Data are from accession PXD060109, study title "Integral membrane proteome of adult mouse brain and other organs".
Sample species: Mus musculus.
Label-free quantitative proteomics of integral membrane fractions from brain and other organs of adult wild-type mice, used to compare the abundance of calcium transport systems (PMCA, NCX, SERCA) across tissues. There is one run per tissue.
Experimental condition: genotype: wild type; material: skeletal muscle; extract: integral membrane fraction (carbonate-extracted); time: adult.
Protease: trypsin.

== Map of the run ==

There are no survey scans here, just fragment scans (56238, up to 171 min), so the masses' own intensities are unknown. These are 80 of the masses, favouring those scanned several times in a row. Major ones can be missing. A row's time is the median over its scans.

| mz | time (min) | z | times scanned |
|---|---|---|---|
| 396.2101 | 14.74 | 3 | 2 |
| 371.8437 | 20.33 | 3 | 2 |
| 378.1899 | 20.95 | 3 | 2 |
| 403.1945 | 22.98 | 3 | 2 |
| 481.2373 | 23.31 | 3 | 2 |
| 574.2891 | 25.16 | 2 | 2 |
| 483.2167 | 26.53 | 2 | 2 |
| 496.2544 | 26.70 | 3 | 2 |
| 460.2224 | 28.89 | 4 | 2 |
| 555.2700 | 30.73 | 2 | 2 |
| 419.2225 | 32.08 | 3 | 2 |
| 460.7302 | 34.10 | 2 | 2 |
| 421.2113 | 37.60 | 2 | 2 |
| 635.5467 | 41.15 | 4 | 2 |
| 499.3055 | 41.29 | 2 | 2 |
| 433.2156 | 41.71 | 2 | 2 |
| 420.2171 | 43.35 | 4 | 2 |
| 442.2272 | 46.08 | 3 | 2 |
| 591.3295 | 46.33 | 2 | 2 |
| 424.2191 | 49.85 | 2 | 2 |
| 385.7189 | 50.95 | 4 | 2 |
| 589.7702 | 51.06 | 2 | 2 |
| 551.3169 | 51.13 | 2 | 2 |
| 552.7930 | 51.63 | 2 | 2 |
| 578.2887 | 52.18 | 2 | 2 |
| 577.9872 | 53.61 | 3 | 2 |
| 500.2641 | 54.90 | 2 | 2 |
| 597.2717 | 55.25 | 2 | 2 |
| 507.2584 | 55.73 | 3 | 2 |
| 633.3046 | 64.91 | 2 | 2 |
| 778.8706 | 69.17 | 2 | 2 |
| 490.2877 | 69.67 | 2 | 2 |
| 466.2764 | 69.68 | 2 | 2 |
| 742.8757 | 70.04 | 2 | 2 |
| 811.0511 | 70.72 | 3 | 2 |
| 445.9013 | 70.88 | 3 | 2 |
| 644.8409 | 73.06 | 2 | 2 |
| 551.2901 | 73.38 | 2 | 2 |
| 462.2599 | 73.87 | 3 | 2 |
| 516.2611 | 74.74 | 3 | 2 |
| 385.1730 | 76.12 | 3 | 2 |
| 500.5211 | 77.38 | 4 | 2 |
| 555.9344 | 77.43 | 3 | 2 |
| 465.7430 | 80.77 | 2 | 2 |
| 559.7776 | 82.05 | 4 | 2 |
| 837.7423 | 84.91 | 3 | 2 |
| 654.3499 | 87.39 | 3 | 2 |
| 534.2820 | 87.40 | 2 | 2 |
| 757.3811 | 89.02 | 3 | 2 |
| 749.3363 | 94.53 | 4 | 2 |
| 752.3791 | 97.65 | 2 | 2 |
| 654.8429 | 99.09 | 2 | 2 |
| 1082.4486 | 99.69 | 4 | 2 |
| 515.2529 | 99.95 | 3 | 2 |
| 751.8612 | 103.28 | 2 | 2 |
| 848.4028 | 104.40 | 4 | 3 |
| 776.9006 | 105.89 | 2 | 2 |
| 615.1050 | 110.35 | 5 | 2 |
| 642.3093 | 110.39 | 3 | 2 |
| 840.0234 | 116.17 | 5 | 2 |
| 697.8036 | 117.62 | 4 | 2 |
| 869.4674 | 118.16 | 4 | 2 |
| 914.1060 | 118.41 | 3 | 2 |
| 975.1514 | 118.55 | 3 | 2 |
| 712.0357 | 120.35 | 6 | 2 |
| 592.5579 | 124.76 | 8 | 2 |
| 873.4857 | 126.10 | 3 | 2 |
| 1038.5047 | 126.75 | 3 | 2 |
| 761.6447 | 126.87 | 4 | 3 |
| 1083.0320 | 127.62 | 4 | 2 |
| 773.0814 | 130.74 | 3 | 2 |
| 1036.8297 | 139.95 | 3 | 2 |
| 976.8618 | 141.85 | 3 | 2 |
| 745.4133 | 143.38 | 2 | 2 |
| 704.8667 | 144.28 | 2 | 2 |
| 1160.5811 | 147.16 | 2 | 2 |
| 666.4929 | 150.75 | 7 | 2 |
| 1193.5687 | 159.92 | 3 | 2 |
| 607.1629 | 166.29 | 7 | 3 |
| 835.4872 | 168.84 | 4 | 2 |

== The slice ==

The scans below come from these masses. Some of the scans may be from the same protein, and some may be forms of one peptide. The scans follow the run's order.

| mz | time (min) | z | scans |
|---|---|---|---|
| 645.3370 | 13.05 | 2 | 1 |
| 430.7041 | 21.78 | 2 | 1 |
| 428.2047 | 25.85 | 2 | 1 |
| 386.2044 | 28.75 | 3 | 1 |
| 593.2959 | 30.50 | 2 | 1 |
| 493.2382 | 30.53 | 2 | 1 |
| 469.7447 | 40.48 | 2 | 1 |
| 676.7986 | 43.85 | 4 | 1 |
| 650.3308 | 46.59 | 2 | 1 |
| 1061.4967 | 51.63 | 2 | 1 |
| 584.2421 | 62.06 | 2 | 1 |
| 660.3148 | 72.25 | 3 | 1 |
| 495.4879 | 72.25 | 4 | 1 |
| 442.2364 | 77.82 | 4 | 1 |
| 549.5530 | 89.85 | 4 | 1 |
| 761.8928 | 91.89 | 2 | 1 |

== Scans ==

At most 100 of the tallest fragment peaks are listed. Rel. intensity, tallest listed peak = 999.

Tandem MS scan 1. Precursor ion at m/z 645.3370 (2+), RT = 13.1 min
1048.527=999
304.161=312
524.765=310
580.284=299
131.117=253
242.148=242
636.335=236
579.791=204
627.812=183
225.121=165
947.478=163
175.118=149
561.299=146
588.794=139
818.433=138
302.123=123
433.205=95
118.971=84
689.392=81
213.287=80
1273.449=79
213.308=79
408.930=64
Peaks accounted for: 175.118: y1; 225.121: b2-NH3; 242.148: b2; 304.161: y2; 433.205: y3; 524.765: y8^2; 561.299: y4; 579.791: y9-H2O^2; 580.284: y9-NH3^2; 588.794: y9^2; 636.335: prec-H2O^2; 689.392: y5; 818.433: y6; 947.478: y7; 1048.527: y8
Sequence: LQTEEKKEER (prob. 0.99)
Protein: Titin (Ttn, A2ASS6)

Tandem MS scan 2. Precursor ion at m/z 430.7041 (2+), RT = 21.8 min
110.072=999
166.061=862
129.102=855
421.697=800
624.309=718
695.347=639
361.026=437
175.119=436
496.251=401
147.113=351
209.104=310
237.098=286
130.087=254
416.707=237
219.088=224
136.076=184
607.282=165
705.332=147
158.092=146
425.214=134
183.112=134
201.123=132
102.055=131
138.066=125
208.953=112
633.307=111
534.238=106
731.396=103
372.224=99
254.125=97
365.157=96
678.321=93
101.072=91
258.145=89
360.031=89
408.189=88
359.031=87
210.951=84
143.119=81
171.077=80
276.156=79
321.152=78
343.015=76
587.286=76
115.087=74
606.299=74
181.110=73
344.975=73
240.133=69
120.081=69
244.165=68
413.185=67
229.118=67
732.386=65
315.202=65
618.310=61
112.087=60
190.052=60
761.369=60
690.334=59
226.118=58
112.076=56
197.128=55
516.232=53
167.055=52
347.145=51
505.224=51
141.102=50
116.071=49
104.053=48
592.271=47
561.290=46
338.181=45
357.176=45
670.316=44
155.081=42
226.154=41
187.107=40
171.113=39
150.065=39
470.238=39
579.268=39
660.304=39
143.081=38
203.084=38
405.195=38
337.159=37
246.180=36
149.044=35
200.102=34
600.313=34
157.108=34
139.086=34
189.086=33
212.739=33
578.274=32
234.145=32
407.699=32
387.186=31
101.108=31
Peaks accounted for: 101.072: imm(Q); 110.072: imm(H); 112.087: imm(R-NH3); 136.076: imm(Y); 138.066: a1; 157.108: y1-H2O; 158.092: y1-NH3; 166.061: b1; 175.119: y1; 200.102: internal-AQ; 209.104: a2; 219.088: b2-H2O; 237.098: b2; 321.152: y2-NH3; 337.159: a3; 338.181: y2; 347.145: b3-H2O; 365.157: b3; 408.189: y3-NH3; 421.697: prec-H2O^2; 425.214: y3; 496.251: y4; 606.299: y5-H2O; 607.282: y5-NH3; 624.309: y5; 678.321: y6-NH3; 695.347: y6
Sequence: (+27.99)-HAQASYR (prob. 0.90)
Protein: Titin (Ttn, A2ASS6)

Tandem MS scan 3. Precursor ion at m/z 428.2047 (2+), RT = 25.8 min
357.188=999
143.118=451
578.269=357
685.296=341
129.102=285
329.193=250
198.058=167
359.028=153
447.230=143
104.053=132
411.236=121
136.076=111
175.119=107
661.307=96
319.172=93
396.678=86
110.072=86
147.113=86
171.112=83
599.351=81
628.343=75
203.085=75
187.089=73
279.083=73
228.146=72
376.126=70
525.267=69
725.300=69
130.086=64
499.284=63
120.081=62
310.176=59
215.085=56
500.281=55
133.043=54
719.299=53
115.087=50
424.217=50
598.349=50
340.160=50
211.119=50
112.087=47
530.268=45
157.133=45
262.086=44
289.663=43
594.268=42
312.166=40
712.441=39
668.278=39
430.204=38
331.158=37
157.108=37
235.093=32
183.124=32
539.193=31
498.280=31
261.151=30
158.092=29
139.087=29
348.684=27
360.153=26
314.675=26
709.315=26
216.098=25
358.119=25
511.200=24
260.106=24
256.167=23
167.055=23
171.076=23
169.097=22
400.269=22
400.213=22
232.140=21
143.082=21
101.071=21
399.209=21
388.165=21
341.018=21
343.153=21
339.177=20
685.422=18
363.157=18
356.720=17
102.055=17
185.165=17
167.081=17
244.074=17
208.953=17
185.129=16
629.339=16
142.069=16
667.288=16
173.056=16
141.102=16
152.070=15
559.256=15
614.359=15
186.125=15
Peaks accounted for: 129.102: y1-H2O; 130.086: y1-NH3; 133.043: imm(C(cam)); 136.076: imm(Y); 143.118: a2; 147.113: y1; 171.112: b2; 310.176: y2; 343.153: y5^2; 424.217: y3; 525.267: y4; 667.288: y5-H2O; 685.296: y5
Sequence: AVC(+57.02)TNYK (prob. 0.99)
Protein: Titin (Ttn, A2ASS6)
Likely also present: MM(+15.99)MQSGR (2+), giving 175.119: y1; 232.140: y2; 279.083: b2; 319.172: y3; 447.230: y4; 578.269: y5; 725.300: y6

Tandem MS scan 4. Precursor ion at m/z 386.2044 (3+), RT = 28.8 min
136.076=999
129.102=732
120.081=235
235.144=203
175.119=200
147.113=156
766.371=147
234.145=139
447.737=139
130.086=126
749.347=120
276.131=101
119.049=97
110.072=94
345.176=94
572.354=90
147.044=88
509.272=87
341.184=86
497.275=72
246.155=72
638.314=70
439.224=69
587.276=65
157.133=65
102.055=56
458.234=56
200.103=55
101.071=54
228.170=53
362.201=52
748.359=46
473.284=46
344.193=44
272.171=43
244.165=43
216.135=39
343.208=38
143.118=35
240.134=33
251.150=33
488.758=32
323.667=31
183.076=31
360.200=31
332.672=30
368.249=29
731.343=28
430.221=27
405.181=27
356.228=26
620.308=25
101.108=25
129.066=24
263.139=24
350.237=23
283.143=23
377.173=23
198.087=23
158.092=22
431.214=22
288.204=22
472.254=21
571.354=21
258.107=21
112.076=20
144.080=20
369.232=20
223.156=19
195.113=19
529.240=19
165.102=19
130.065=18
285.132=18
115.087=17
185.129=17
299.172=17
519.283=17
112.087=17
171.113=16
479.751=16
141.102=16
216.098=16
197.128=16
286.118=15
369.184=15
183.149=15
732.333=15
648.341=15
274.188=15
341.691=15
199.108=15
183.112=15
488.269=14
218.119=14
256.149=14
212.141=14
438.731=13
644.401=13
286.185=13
Peaks accounted for: 101.071: imm(Q); 101.108: imm(K); 102.055: imm(E); 120.081: imm(F); 129.102: y1-H2O; 130.086: y1-NH3; 136.076: imm(Y); 147.113: y1; 198.087: internal-QS-H2O; 216.098: internal-QS; 216.135: y2-H2O; 228.170: internal-VK; 234.145: y2; 235.144: a2; 258.107: internal-QE; 263.139: b2; 344.193: y3-H2O; 345.176: y3-NH3; 356.228: internal-VKQ; 362.201: y3; 438.731: y7-H2O^2; 439.224: y7-NH3^2; 447.737: y7^2; 488.269: y8-H2O^2; 488.758: y8-NH3^2; 497.275: y8^2; 509.272: y4; 620.308: y5-H2O; 638.314: y5; 648.341: b5; 748.359: y6-H2O; 749.347: y6-NH3; 766.371: y6
Sequence: YVKQEFQSK (prob. 0.99)
Protein: Titin (Ttn, A2ASS6)

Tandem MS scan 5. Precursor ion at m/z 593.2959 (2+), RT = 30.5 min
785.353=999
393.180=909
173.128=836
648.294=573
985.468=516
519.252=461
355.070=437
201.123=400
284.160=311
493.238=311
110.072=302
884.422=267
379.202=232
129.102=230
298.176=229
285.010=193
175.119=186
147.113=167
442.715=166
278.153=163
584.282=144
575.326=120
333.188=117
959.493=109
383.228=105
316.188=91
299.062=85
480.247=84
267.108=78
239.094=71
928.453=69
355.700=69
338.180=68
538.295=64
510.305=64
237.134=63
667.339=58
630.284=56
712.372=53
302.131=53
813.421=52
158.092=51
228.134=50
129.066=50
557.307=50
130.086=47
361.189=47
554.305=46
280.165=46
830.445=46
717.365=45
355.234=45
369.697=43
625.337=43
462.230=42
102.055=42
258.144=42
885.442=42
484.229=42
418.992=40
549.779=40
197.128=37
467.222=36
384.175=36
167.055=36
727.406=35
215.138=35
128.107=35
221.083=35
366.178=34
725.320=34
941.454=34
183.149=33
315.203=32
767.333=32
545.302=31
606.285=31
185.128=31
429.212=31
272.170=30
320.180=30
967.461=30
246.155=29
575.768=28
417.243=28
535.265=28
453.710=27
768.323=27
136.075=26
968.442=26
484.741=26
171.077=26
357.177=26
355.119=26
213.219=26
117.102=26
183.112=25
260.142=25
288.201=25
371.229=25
Peaks accounted for: 102.055: imm(E); 110.072: imm(H); 158.092: y1-NH3; 173.128: a2; 175.119: y1; 183.112: b2-H2O; 197.128: internal-IT-H2O; 201.123: b2; 215.138: internal-IT; 237.134: internal-VH; 246.155: y2; 267.108: internal-HE; 284.160: b3-H2O; 333.188: y3; 338.180: internal-TVH; 366.178: internal-VHE; 383.228: b4-H2O; 384.175: y7-H2O^2; 393.180: y7^2; 442.715: y8^2; 462.230: y4; 467.222: internal-TVHE; 484.229: y9-H2O^2; 493.238: y9^2; 510.305: a5; 519.252: y5; 538.295: b5; 549.779: y10^2; 630.284: y6-H2O; 648.294: y6; 667.339: b6; 768.323: y7-NH3; 785.353: y7; 884.422: y8; 967.461: y9-H2O; 968.442: y9-NH3; 985.468: y9
Sequence: SITVHEGESAR (prob. 0.99)
Protein: Titin (Ttn, A2ASS6)

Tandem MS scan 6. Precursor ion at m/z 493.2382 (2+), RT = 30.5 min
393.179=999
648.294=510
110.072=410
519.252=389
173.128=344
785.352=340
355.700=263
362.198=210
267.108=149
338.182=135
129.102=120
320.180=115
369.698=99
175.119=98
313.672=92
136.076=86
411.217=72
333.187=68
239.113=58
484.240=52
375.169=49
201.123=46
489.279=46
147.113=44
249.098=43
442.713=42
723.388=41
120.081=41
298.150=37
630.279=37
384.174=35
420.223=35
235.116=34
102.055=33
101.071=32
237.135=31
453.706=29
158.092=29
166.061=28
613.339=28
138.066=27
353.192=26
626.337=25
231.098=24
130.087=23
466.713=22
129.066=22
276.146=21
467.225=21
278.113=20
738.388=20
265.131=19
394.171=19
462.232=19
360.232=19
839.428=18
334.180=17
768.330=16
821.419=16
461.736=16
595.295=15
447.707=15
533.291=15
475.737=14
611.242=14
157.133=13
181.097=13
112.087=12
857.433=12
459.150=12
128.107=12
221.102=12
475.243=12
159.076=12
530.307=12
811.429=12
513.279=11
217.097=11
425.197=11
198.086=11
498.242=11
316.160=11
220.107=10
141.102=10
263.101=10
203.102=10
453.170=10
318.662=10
Against scan 5, this peptide measures about 200.12 Da lighter. Recurring here: scan 5's y1, y3, y4, y5, y6, y7, y7^2 and y8^2. Moved by the same mass: scan 5's b5 to 338.182 (b3 here), b6 to 467.225 (b4 here).
Peaks accounted for: 102.055: imm(E); 110.072: imm(H); 112.087: imm(R-NH3); 158.092: y1-NH3; 159.076: internal-SA; 173.128: a2; 175.119: y1; 201.123: b2; 237.135: internal-VH; 239.113: internal-HE-CO; 249.098: internal-HE-H2O; 267.108: internal-HE; 316.160: y3-NH3; 333.187: y3; 338.182: b3; 384.174: y7-H2O^2; 393.179: y7^2; 442.713: y8^2; 453.170: internal-HEGE; 462.232: y4; 467.225: b4; 519.252: y5; 630.279: y6-H2O; 648.294: y6; 768.330: y7-NH3; 785.352: y7
Sequence: TVHEGESAR (prob. 0.99)
Protein: Titin (Ttn, A2ASS6)

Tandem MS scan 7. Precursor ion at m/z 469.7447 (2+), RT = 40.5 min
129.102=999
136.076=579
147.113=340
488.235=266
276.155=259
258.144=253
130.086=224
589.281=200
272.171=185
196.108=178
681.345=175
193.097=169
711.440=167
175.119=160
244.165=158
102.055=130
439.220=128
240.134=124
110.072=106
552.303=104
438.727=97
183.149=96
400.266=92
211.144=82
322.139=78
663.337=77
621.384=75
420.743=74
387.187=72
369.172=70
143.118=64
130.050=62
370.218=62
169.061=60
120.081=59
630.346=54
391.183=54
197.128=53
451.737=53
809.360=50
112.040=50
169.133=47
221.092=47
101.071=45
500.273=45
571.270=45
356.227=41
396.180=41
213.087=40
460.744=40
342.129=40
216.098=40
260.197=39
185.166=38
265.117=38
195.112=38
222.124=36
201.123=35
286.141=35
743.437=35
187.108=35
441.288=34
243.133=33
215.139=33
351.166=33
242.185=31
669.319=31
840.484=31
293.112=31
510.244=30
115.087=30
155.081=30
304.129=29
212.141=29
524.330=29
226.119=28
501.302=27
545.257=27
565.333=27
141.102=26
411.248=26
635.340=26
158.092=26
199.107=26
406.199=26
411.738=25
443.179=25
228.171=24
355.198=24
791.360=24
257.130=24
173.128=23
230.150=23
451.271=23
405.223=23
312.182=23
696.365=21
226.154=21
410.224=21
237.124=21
Peaks accounted for: 102.055: a1; 129.102: y1-H2O; 130.050: b1; 130.086: y1-NH3; 136.076: imm(Y); 147.113: y1; 230.150: a2; 240.134: b2-H2O; 258.144: b2; 276.155: y2; 387.187: b3; 405.223: y6^2; 406.199: internal-ELY; 439.220: y3; 460.744: prec-H2O^2; 500.273: b4; 552.303: y4; 635.340: a5; 663.337: b5; 681.345: y5
Sequence: (+27.99)-TKELYEK (prob. 0.85); alternatively T(+27.99)KELYEK (prob. 0.05)
The doubt is over which residue is modified.
Protein: Titin (Ttn, A2ASS6)

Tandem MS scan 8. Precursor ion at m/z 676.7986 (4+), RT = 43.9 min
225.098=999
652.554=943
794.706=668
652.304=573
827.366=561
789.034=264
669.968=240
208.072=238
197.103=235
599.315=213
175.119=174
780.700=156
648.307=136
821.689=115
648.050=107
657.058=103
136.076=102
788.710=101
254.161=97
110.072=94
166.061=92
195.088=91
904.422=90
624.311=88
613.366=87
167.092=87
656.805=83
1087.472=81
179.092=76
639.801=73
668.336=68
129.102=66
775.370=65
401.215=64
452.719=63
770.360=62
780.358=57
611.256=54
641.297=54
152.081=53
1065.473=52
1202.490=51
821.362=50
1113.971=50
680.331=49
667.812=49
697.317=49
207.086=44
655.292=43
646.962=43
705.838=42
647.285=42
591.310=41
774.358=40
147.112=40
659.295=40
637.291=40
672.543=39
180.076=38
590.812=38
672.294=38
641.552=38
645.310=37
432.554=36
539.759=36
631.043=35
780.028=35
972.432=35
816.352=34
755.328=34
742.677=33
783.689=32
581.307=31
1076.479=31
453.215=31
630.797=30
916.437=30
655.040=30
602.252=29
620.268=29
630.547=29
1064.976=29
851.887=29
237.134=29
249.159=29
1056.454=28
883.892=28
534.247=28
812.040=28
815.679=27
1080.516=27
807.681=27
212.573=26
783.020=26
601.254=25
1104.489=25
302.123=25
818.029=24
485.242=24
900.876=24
Peaks accounted for: 110.072: imm(H); 136.076: imm(Y); 175.119: y1; 197.103: a2; 207.086: b2-H2O; 225.098: b2; 254.161: internal-PR; 401.215: y3; 452.719: b8^2; 485.242: y4-NH3; 534.247: b9^2; 539.759: y8^2; 581.307: y5-H2O; 590.812: y10-H3PO4^2; 591.310: y10-H3PO4^2 M+1; 599.315: y5; 630.797: y10-H2O^2; 639.801: y10^2; 646.962: b16^3; 647.285: b11-H2O^2; 652.304: prec-H3PO4^4; 652.554: prec-H3PO4^4 M+1; 655.040: y21^4; 655.292: y21^4 M+1; 668.336: y6-H3PO4; 672.294: prec-H2O^4; 672.543: prec-NH3^4; 680.331: internal-PRPAEE; 697.317: y11^2; 705.838: y12-H3PO4^2; 770.360: y13-H3PO4^2; 827.366: y20^3; 851.887: y14-H3PO4^2; 900.876: y14^2; 904.422: b8; 1064.976: y18-H3PO4^2; 1065.473: y18-H3PO4^2 M+1; 1113.971: y18^2
Sequence: SHPRPAEEYEDDAERRS(+79.97)PTPER (prob. 0.90)
Protein: Titin (Ttn, A2ASS6)

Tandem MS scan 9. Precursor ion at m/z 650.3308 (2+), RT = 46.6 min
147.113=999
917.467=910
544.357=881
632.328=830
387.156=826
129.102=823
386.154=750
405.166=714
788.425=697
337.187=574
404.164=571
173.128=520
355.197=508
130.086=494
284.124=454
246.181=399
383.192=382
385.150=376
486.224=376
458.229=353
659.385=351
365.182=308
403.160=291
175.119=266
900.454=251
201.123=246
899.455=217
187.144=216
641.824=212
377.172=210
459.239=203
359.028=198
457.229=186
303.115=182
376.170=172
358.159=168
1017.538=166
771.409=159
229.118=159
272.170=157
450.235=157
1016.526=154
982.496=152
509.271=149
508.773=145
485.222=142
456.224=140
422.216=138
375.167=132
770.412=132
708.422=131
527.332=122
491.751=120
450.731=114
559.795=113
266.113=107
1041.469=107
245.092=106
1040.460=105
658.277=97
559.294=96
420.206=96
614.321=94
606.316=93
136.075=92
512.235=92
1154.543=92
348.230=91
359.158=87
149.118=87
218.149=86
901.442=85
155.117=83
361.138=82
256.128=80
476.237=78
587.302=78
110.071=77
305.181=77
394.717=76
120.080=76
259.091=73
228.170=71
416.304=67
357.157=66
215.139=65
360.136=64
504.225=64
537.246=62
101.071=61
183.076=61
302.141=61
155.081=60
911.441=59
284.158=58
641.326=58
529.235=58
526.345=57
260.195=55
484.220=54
Peaks accounted for: 101.071: imm(Q); 129.102: y1-H2O; 130.086: y1-NH3; 147.113: y1; 155.081: a2; 183.076: b2; 256.128: a3; 260.195: y2; 266.113: b3-H2O; 284.124: b3; 355.197: a4; 358.159: internal-VEE; 365.182: b4-H2O; 383.192: b4; 394.717: y6^2; 416.304: y3; 450.235: y7-H2O^2; 450.731: y7-NH3^2; 459.239: y7^2; 508.773: y8^2; 509.271: y8^2 M+1; 512.235: b5; 526.345: y4-H2O; 527.332: y4-NH3; 529.235: internal-EDQR; 544.357: y4; 559.294: y9^2; 559.795: y9^2 M+1; 641.326: prec-H2O^2; 641.824: prec-NH3^2; 659.385: y5; 770.412: y6-H2O; 771.409: y6-NH3; 788.425: y6; 899.455: y7-H2O; 900.454: y7-NH3; 917.467: y7; 1016.526: y8; 1017.538: y8 M+1; 1040.460: b9; 1041.469: b9 M+1
Sequence: (-17.03)-QATVEEDQRIK (prob. 0.99)
Protein: Titin (Ttn, A2ASS6)

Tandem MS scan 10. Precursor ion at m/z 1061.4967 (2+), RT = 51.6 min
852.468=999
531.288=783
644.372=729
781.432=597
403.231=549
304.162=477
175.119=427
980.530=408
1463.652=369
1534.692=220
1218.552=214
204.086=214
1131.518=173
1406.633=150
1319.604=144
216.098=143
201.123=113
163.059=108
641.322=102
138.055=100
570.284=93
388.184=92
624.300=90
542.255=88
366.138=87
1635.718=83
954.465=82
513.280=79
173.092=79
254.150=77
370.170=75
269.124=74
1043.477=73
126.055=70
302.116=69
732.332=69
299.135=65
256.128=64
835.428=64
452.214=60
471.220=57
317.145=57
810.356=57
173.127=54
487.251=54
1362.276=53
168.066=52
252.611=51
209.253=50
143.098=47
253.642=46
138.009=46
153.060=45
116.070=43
Peaks accounted for: 173.092: internal-TA; 173.127: a2; 175.119: y1; 201.123: b2; 216.098: internal-TN; 254.150: b3-H2O; 299.135: internal-TNT-H2O; 304.162: y2; 317.145: internal-TNT; 388.184: internal-TATN; 403.231: y3; 487.251: b5; 513.280: y4-H2O; 531.288: y4; 570.284: b6-H2O; 641.322: b7-H2O; 644.372: y5; 732.332: y13^2; 781.432: y6; 852.468: y7; 980.530: y8; 1131.518: y9; 1218.552: y10; 1319.604: y11; 1406.633: y12; 1463.652: y13; 1534.692: y14
Sequence: VTATNTAGSTSC(+47.98)QAHLQVER (prob. 0.90)
Protein: Titin (Ttn, A2ASS6)

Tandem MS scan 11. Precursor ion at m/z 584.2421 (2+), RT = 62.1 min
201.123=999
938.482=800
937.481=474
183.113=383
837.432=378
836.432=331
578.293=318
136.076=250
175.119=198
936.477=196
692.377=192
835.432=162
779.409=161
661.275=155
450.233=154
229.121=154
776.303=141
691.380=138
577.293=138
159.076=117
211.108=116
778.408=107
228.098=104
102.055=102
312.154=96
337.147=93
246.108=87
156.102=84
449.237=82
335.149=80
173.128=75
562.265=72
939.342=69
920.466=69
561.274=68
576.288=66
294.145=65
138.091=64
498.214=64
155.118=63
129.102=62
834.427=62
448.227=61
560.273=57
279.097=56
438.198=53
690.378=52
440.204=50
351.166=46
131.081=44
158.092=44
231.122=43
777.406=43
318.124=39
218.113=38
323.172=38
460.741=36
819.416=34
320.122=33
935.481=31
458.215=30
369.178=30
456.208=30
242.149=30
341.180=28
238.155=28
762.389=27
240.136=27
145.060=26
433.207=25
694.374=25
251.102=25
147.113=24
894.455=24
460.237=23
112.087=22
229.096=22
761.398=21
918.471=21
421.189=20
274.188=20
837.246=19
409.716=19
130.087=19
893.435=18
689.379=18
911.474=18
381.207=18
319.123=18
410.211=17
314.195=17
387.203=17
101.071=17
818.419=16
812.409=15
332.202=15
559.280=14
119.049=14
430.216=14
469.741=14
Peaks accounted for: 102.055: a1; 112.087: imm(R-NH3); 136.076: imm(Y); 158.092: y1-NH3; 175.119: y1; 201.123: a2; 211.108: b2-H2O; 229.121: b2; 318.124: y2-NH3; 335.149: y2; 498.214: y3; 661.275: y4; 776.303: y5
Sequence: EVYDYYC(+57.02)R (prob. 0.99)
Protein: Titin (Ttn, A2ASS6)

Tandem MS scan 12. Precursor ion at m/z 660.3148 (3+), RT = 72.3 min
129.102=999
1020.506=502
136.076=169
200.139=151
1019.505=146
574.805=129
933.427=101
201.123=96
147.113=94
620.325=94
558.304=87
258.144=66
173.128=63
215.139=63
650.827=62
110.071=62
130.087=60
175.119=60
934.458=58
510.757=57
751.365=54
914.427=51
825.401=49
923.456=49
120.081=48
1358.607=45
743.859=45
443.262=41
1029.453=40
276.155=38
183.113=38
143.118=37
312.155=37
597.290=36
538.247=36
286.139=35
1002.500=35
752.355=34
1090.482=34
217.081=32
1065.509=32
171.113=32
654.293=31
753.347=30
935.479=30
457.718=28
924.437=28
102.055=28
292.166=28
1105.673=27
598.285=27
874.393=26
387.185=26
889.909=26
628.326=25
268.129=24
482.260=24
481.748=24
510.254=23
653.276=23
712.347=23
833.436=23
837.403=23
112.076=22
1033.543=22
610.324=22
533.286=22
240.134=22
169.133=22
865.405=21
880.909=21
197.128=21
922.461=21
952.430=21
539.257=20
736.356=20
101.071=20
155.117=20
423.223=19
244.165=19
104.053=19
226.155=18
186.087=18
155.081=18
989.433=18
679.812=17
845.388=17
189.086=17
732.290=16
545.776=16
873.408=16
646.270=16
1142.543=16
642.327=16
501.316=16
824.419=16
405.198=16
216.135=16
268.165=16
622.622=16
Peaks accounted for: 102.055: imm(E); 104.053: imm(M); 129.102: y1-H2O; 130.087: y1-NH3; 136.076: imm(Y); 147.113: y1; 173.128: a2; 183.113: b2-H2O; 201.123: b2; 258.144: y2-H2O; 276.155: y2; 312.155: b3-H2O; 387.185: y3-H2O; 405.198: y3; 457.718: y7^2; 533.286: y4; 620.325: y5; 622.622: y15^3; 679.812: y11^2; 743.859: y12^2; 751.365: y6; 837.403: b7; 880.909: y14-H2O^2; 889.909: y14^2; 914.427: y7; 933.427: y15^2; 1029.453: y8; 1065.509: b9; 1142.543: y9; 1358.607: y11
Sequence: LSEYKSELDYMSKEEK (prob. 0.99)
Protein: Titin (Ttn, A2ASS6)

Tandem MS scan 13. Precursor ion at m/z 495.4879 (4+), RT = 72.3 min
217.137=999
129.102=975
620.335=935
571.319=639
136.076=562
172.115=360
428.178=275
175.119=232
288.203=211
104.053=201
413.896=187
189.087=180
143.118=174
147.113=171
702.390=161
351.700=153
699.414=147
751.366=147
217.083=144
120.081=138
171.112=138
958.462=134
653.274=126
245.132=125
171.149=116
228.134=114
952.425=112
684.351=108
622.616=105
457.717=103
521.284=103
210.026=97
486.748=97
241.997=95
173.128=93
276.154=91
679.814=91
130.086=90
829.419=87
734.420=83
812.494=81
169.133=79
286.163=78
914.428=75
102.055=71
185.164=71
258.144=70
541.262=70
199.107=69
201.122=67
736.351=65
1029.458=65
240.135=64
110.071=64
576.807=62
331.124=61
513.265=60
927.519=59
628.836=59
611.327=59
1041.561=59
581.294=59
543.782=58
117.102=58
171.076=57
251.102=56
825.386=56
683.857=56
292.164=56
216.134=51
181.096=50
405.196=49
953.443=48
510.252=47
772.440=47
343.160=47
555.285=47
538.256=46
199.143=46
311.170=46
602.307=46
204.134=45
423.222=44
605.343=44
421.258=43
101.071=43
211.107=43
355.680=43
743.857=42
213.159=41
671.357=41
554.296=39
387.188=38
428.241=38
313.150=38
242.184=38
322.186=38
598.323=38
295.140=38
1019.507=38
The same neutral mass as scan 12, in a different charge state and at about the same time. Recurring here: scan 12's y5, y6, y7, y7^2, y8, y11^2, y12^2 and y15^3.
Peaks accounted for: 102.055: imm(E); 104.053: imm(M); 129.102: y1-H2O; 130.086: y1-NH3; 136.076: imm(Y); 147.113: y1; 173.128: a2; 201.122: b2; 258.144: y2-H2O; 276.154: y2; 311.170: b5^2; 387.188: y3-H2O; 405.196: y3; 457.717: y7^2; 602.307: y5-H2O; 620.335: y5; 622.616: y15^3; 679.814: y11^2; 743.857: y12^2; 751.366: y6; 825.386: y13^2; 914.428: y7; 1029.458: y8
Sequence: LSEYKSELDYMSKEEK (prob. 0.99)
Protein: Titin (Ttn, A2ASS6)

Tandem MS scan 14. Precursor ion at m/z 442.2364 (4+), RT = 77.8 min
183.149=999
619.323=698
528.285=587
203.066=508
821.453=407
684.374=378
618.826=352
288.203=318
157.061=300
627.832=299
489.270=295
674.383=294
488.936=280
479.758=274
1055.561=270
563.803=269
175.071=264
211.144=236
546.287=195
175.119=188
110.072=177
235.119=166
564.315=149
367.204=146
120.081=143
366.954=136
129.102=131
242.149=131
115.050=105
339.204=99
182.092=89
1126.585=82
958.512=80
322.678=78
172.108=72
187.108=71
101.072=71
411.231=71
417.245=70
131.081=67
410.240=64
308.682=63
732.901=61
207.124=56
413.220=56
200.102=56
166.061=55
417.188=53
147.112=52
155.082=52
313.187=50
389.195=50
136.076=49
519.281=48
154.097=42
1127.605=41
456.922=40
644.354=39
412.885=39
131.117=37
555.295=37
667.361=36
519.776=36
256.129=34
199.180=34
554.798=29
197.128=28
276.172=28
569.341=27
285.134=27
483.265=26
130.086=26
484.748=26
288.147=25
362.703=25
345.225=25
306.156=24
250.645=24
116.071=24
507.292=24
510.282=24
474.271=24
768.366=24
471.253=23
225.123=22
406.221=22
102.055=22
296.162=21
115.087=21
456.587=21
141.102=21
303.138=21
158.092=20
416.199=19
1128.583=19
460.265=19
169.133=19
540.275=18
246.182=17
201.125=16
Peaks accounted for: 101.072: imm(Q); 102.055: imm(E); 110.072: imm(H); 120.081: imm(F); 158.092: y1-NH3; 169.133: internal-VP-CO; 172.108: internal-QA-CO; 175.071: a2; 175.119: y1; 183.149: internal-PI-CO; 197.128: internal-VP; 200.102: internal-QA; 203.066: b2; 207.124: internal-PH-CO; 211.144: internal-PI; 235.119: internal-PH; 242.149: internal-IQ; 276.172: internal-FK; 285.134: internal-HF; 288.203: y2; 306.156: internal-APH; 313.187: internal-IQA; 339.204: internal-PIQ; 366.954: y12^4; 367.204: y12^4 M+1; 410.240: internal-PIQA; 411.231: y6^2; 417.245: y3; 456.587: y11^3; 479.758: y7^2; 488.936: y12^3; 489.270: y12^3 M+1; 507.292: internal-PIQAP; 510.282: internal-PHFK; 519.281: y8-H2O^2; 519.776: y8-NH3^2; 528.285: y8^2; 546.287: y4; 554.798: y9-H2O^2; 555.295: y9-NH3^2; 563.803: y9^2; 618.826: y10-H2O^2; 619.323: y10-NH3^2; 627.832: y10^2; 644.354: internal-PIQAPH; 674.383: y5; 684.374: y11^2; 732.901: y12^2; 768.366: internal-PHFKEE; 821.453: y6; 958.512: y7; 1055.561: y8
Sequence: SDVPIQAPHFKEELR (prob. 0.99)
Protein: Titin (Ttn, A2ASS6)

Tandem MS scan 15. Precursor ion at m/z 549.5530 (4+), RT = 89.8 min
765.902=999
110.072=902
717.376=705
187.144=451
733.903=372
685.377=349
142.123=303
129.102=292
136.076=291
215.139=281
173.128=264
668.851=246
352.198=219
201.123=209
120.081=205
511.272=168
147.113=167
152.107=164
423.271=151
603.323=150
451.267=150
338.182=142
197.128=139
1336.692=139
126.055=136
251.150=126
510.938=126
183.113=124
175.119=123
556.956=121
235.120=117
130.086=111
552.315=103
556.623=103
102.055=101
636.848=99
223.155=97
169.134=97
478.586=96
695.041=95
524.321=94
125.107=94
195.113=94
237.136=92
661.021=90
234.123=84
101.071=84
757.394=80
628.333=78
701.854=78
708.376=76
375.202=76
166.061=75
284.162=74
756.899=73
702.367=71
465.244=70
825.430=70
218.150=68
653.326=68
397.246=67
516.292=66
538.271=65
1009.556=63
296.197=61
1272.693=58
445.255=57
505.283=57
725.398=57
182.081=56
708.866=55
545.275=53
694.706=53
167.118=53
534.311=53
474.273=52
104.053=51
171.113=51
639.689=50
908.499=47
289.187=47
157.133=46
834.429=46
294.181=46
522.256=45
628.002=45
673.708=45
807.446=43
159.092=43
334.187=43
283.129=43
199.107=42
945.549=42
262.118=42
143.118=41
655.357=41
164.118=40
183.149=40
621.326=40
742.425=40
Peaks accounted for: 102.055: imm(E); 104.053: imm(M); 110.072: imm(H); 120.081: imm(F); 129.102: y1-H2O; 130.086: y1-NH3; 147.113: y1; 167.118: internal-PP-CO; 171.113: internal-PT-CO; 173.128: internal-TV-CO; 183.113: internal-TV-H2O; 187.144: a2; 195.113: internal-PP; 197.128: b2-H2O; 199.107: internal-PT; 201.123: internal-TV; 215.139: b2; 223.155: internal-LH-CO; 235.120: internal-HP; 251.150: internal-LH; 294.181: y2; 296.197: b3-H2O; 334.187: internal-TLH-H2O; 352.198: internal-TLH; 397.246: b4-H2O; 445.255: internal-LHPP; 451.267: internal-VTLH; 474.273: y4-CH4SO; 478.586: y12^3; 505.283: y8^2; 510.938: y13^3; 511.272: y13^3 M+1; 522.256: internal-PPPTE; 538.271: y4; 556.623: y14^3; 556.956: y14^3 M+1; 628.002: y16^3; 628.333: y16^3 M+1; 636.848: y11-CH4SO^2; 661.021: y17^3; 668.851: y11^2; 685.377: y12-CH4SO^2; 694.706: y18^3; 695.041: y18^3 M+1; 708.376: y12-H2O^2; 708.866: y12-NH3^2; 717.376: y12^2; 733.903: y13-CH4SO^2; 756.899: y13-H2O^2; 757.394: y13-NH3^2; 765.902: y13^2; 807.446: y6; 825.430: y14-H2O^2; 834.429: y14^2; 908.499: y7; 945.549: y8-CH4SO; 1009.556: y8; 1272.693: y11-CH4SO; 1336.692: y11
Sequence: LTVTLHPPPTETTLRPM(+15.99)FK (prob. 0.99)
Protein: Titin (Ttn, A2ASS6)

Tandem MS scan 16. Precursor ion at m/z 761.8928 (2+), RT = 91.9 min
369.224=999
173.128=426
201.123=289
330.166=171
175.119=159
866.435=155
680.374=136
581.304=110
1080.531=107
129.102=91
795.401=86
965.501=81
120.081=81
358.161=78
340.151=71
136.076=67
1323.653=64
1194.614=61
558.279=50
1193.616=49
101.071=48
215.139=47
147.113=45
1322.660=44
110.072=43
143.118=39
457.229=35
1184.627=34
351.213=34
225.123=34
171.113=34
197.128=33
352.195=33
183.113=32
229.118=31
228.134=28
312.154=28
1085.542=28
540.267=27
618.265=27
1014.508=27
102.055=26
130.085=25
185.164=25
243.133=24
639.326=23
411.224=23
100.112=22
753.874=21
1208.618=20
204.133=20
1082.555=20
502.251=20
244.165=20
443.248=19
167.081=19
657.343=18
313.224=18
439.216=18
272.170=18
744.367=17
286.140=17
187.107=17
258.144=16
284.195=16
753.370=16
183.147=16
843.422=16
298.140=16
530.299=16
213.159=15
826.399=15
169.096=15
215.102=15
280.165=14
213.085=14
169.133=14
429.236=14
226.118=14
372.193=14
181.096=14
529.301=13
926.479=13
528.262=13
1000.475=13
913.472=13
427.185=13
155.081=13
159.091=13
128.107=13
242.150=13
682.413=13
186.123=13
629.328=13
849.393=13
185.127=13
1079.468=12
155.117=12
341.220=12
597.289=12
Peaks accounted for: 102.055: imm(E); 143.118: internal-VA-CO; 169.133: internal-VP-CO; 171.113: internal-VA; 173.128: a2; 175.119: y1; 183.113: b2-H2O; 187.107: internal-DV-CO; 197.128: internal-VP; 201.123: b2; 213.085: internal-PD; 215.102: internal-DV; 215.139: internal-EL-CO; 225.123: internal-EL-H2O; 229.118: internal-VE; 243.133: internal-EL; 272.170: y2; 286.140: internal-DVA; 312.154: b3-H2O; 330.166: b3; 340.151: internal-ELD-H2O; 351.213: y3-H2O; 352.195: y3-NH3; 358.161: internal-ELD; 369.224: y3; 427.185: internal-DVPD; 443.248: b4; 457.229: internal-VELD; 540.267: b5-H2O; 558.279: b5; 581.304: y5; 657.343: b6; 680.374: y6; 795.401: y7; 866.435: y8; 965.501: y9; 1080.531: y10; 1193.616: y11; 1194.614: y11 M+1; 1322.660: y12; 1323.653: y12 M+1
Sequence: TVELDVADVPDPPR (prob. 0.99)
Protein: Titin (Ttn, A2ASS6)

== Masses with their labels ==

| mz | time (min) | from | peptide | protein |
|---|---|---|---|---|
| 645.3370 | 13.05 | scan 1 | LQTEEKKEER | Ttn |
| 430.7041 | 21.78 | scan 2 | (+27.99)-HAQASYR | Ttn |
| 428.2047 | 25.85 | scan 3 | AVC(+57.02)TNYK | Ttn |
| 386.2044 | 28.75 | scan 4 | YVKQEFQSK | Ttn |
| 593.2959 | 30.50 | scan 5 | SITVHEGESAR | Ttn |
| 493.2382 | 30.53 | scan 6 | TVHEGESAR | Ttn |
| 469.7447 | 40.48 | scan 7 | (+27.99)-TKELYEK (site uncertain) | Ttn |
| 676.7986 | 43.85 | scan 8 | SHPRPAEEYEDDAERRS(+79.97)PTPER | Ttn |
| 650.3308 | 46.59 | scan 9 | (-17.03)-QATVEEDQRIK | Ttn |
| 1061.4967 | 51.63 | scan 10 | VTATNTAGSTSC(+47.98)QAHLQVER | Ttn |
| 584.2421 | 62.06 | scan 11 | EVYDYYC(+57.02)R | Ttn |
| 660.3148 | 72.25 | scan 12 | LSEYKSELDYMSKEEK | Ttn |
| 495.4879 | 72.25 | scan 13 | LSEYKSELDYMSKEEK | Ttn |
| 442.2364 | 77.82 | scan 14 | SDVPIQAPHFKEELR | Ttn |
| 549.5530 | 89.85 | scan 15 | LTVTLHPPPTETTLRPM(+15.99)FK | Ttn |
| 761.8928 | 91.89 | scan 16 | TVELDVADVPDPPR | Ttn |

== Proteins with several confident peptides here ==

- Scans 1, 2, 3, 4, 5, 6, 7, 8, 9, 10, 11, 12, 13, 14, 15 and 16: 15 peptides of Titin (Ttn, A2ASS6). These scans cover residues 32710-32724, 32902-32915, 33033-33039, 33452-33459, 33568-33586, 33656-33675, 33678-33686, 33745-33754, 33770-33780, 33971-33977, 34004-34019, 34081-34102, 34235-34241 and 34358-34368 of its 35213 residues.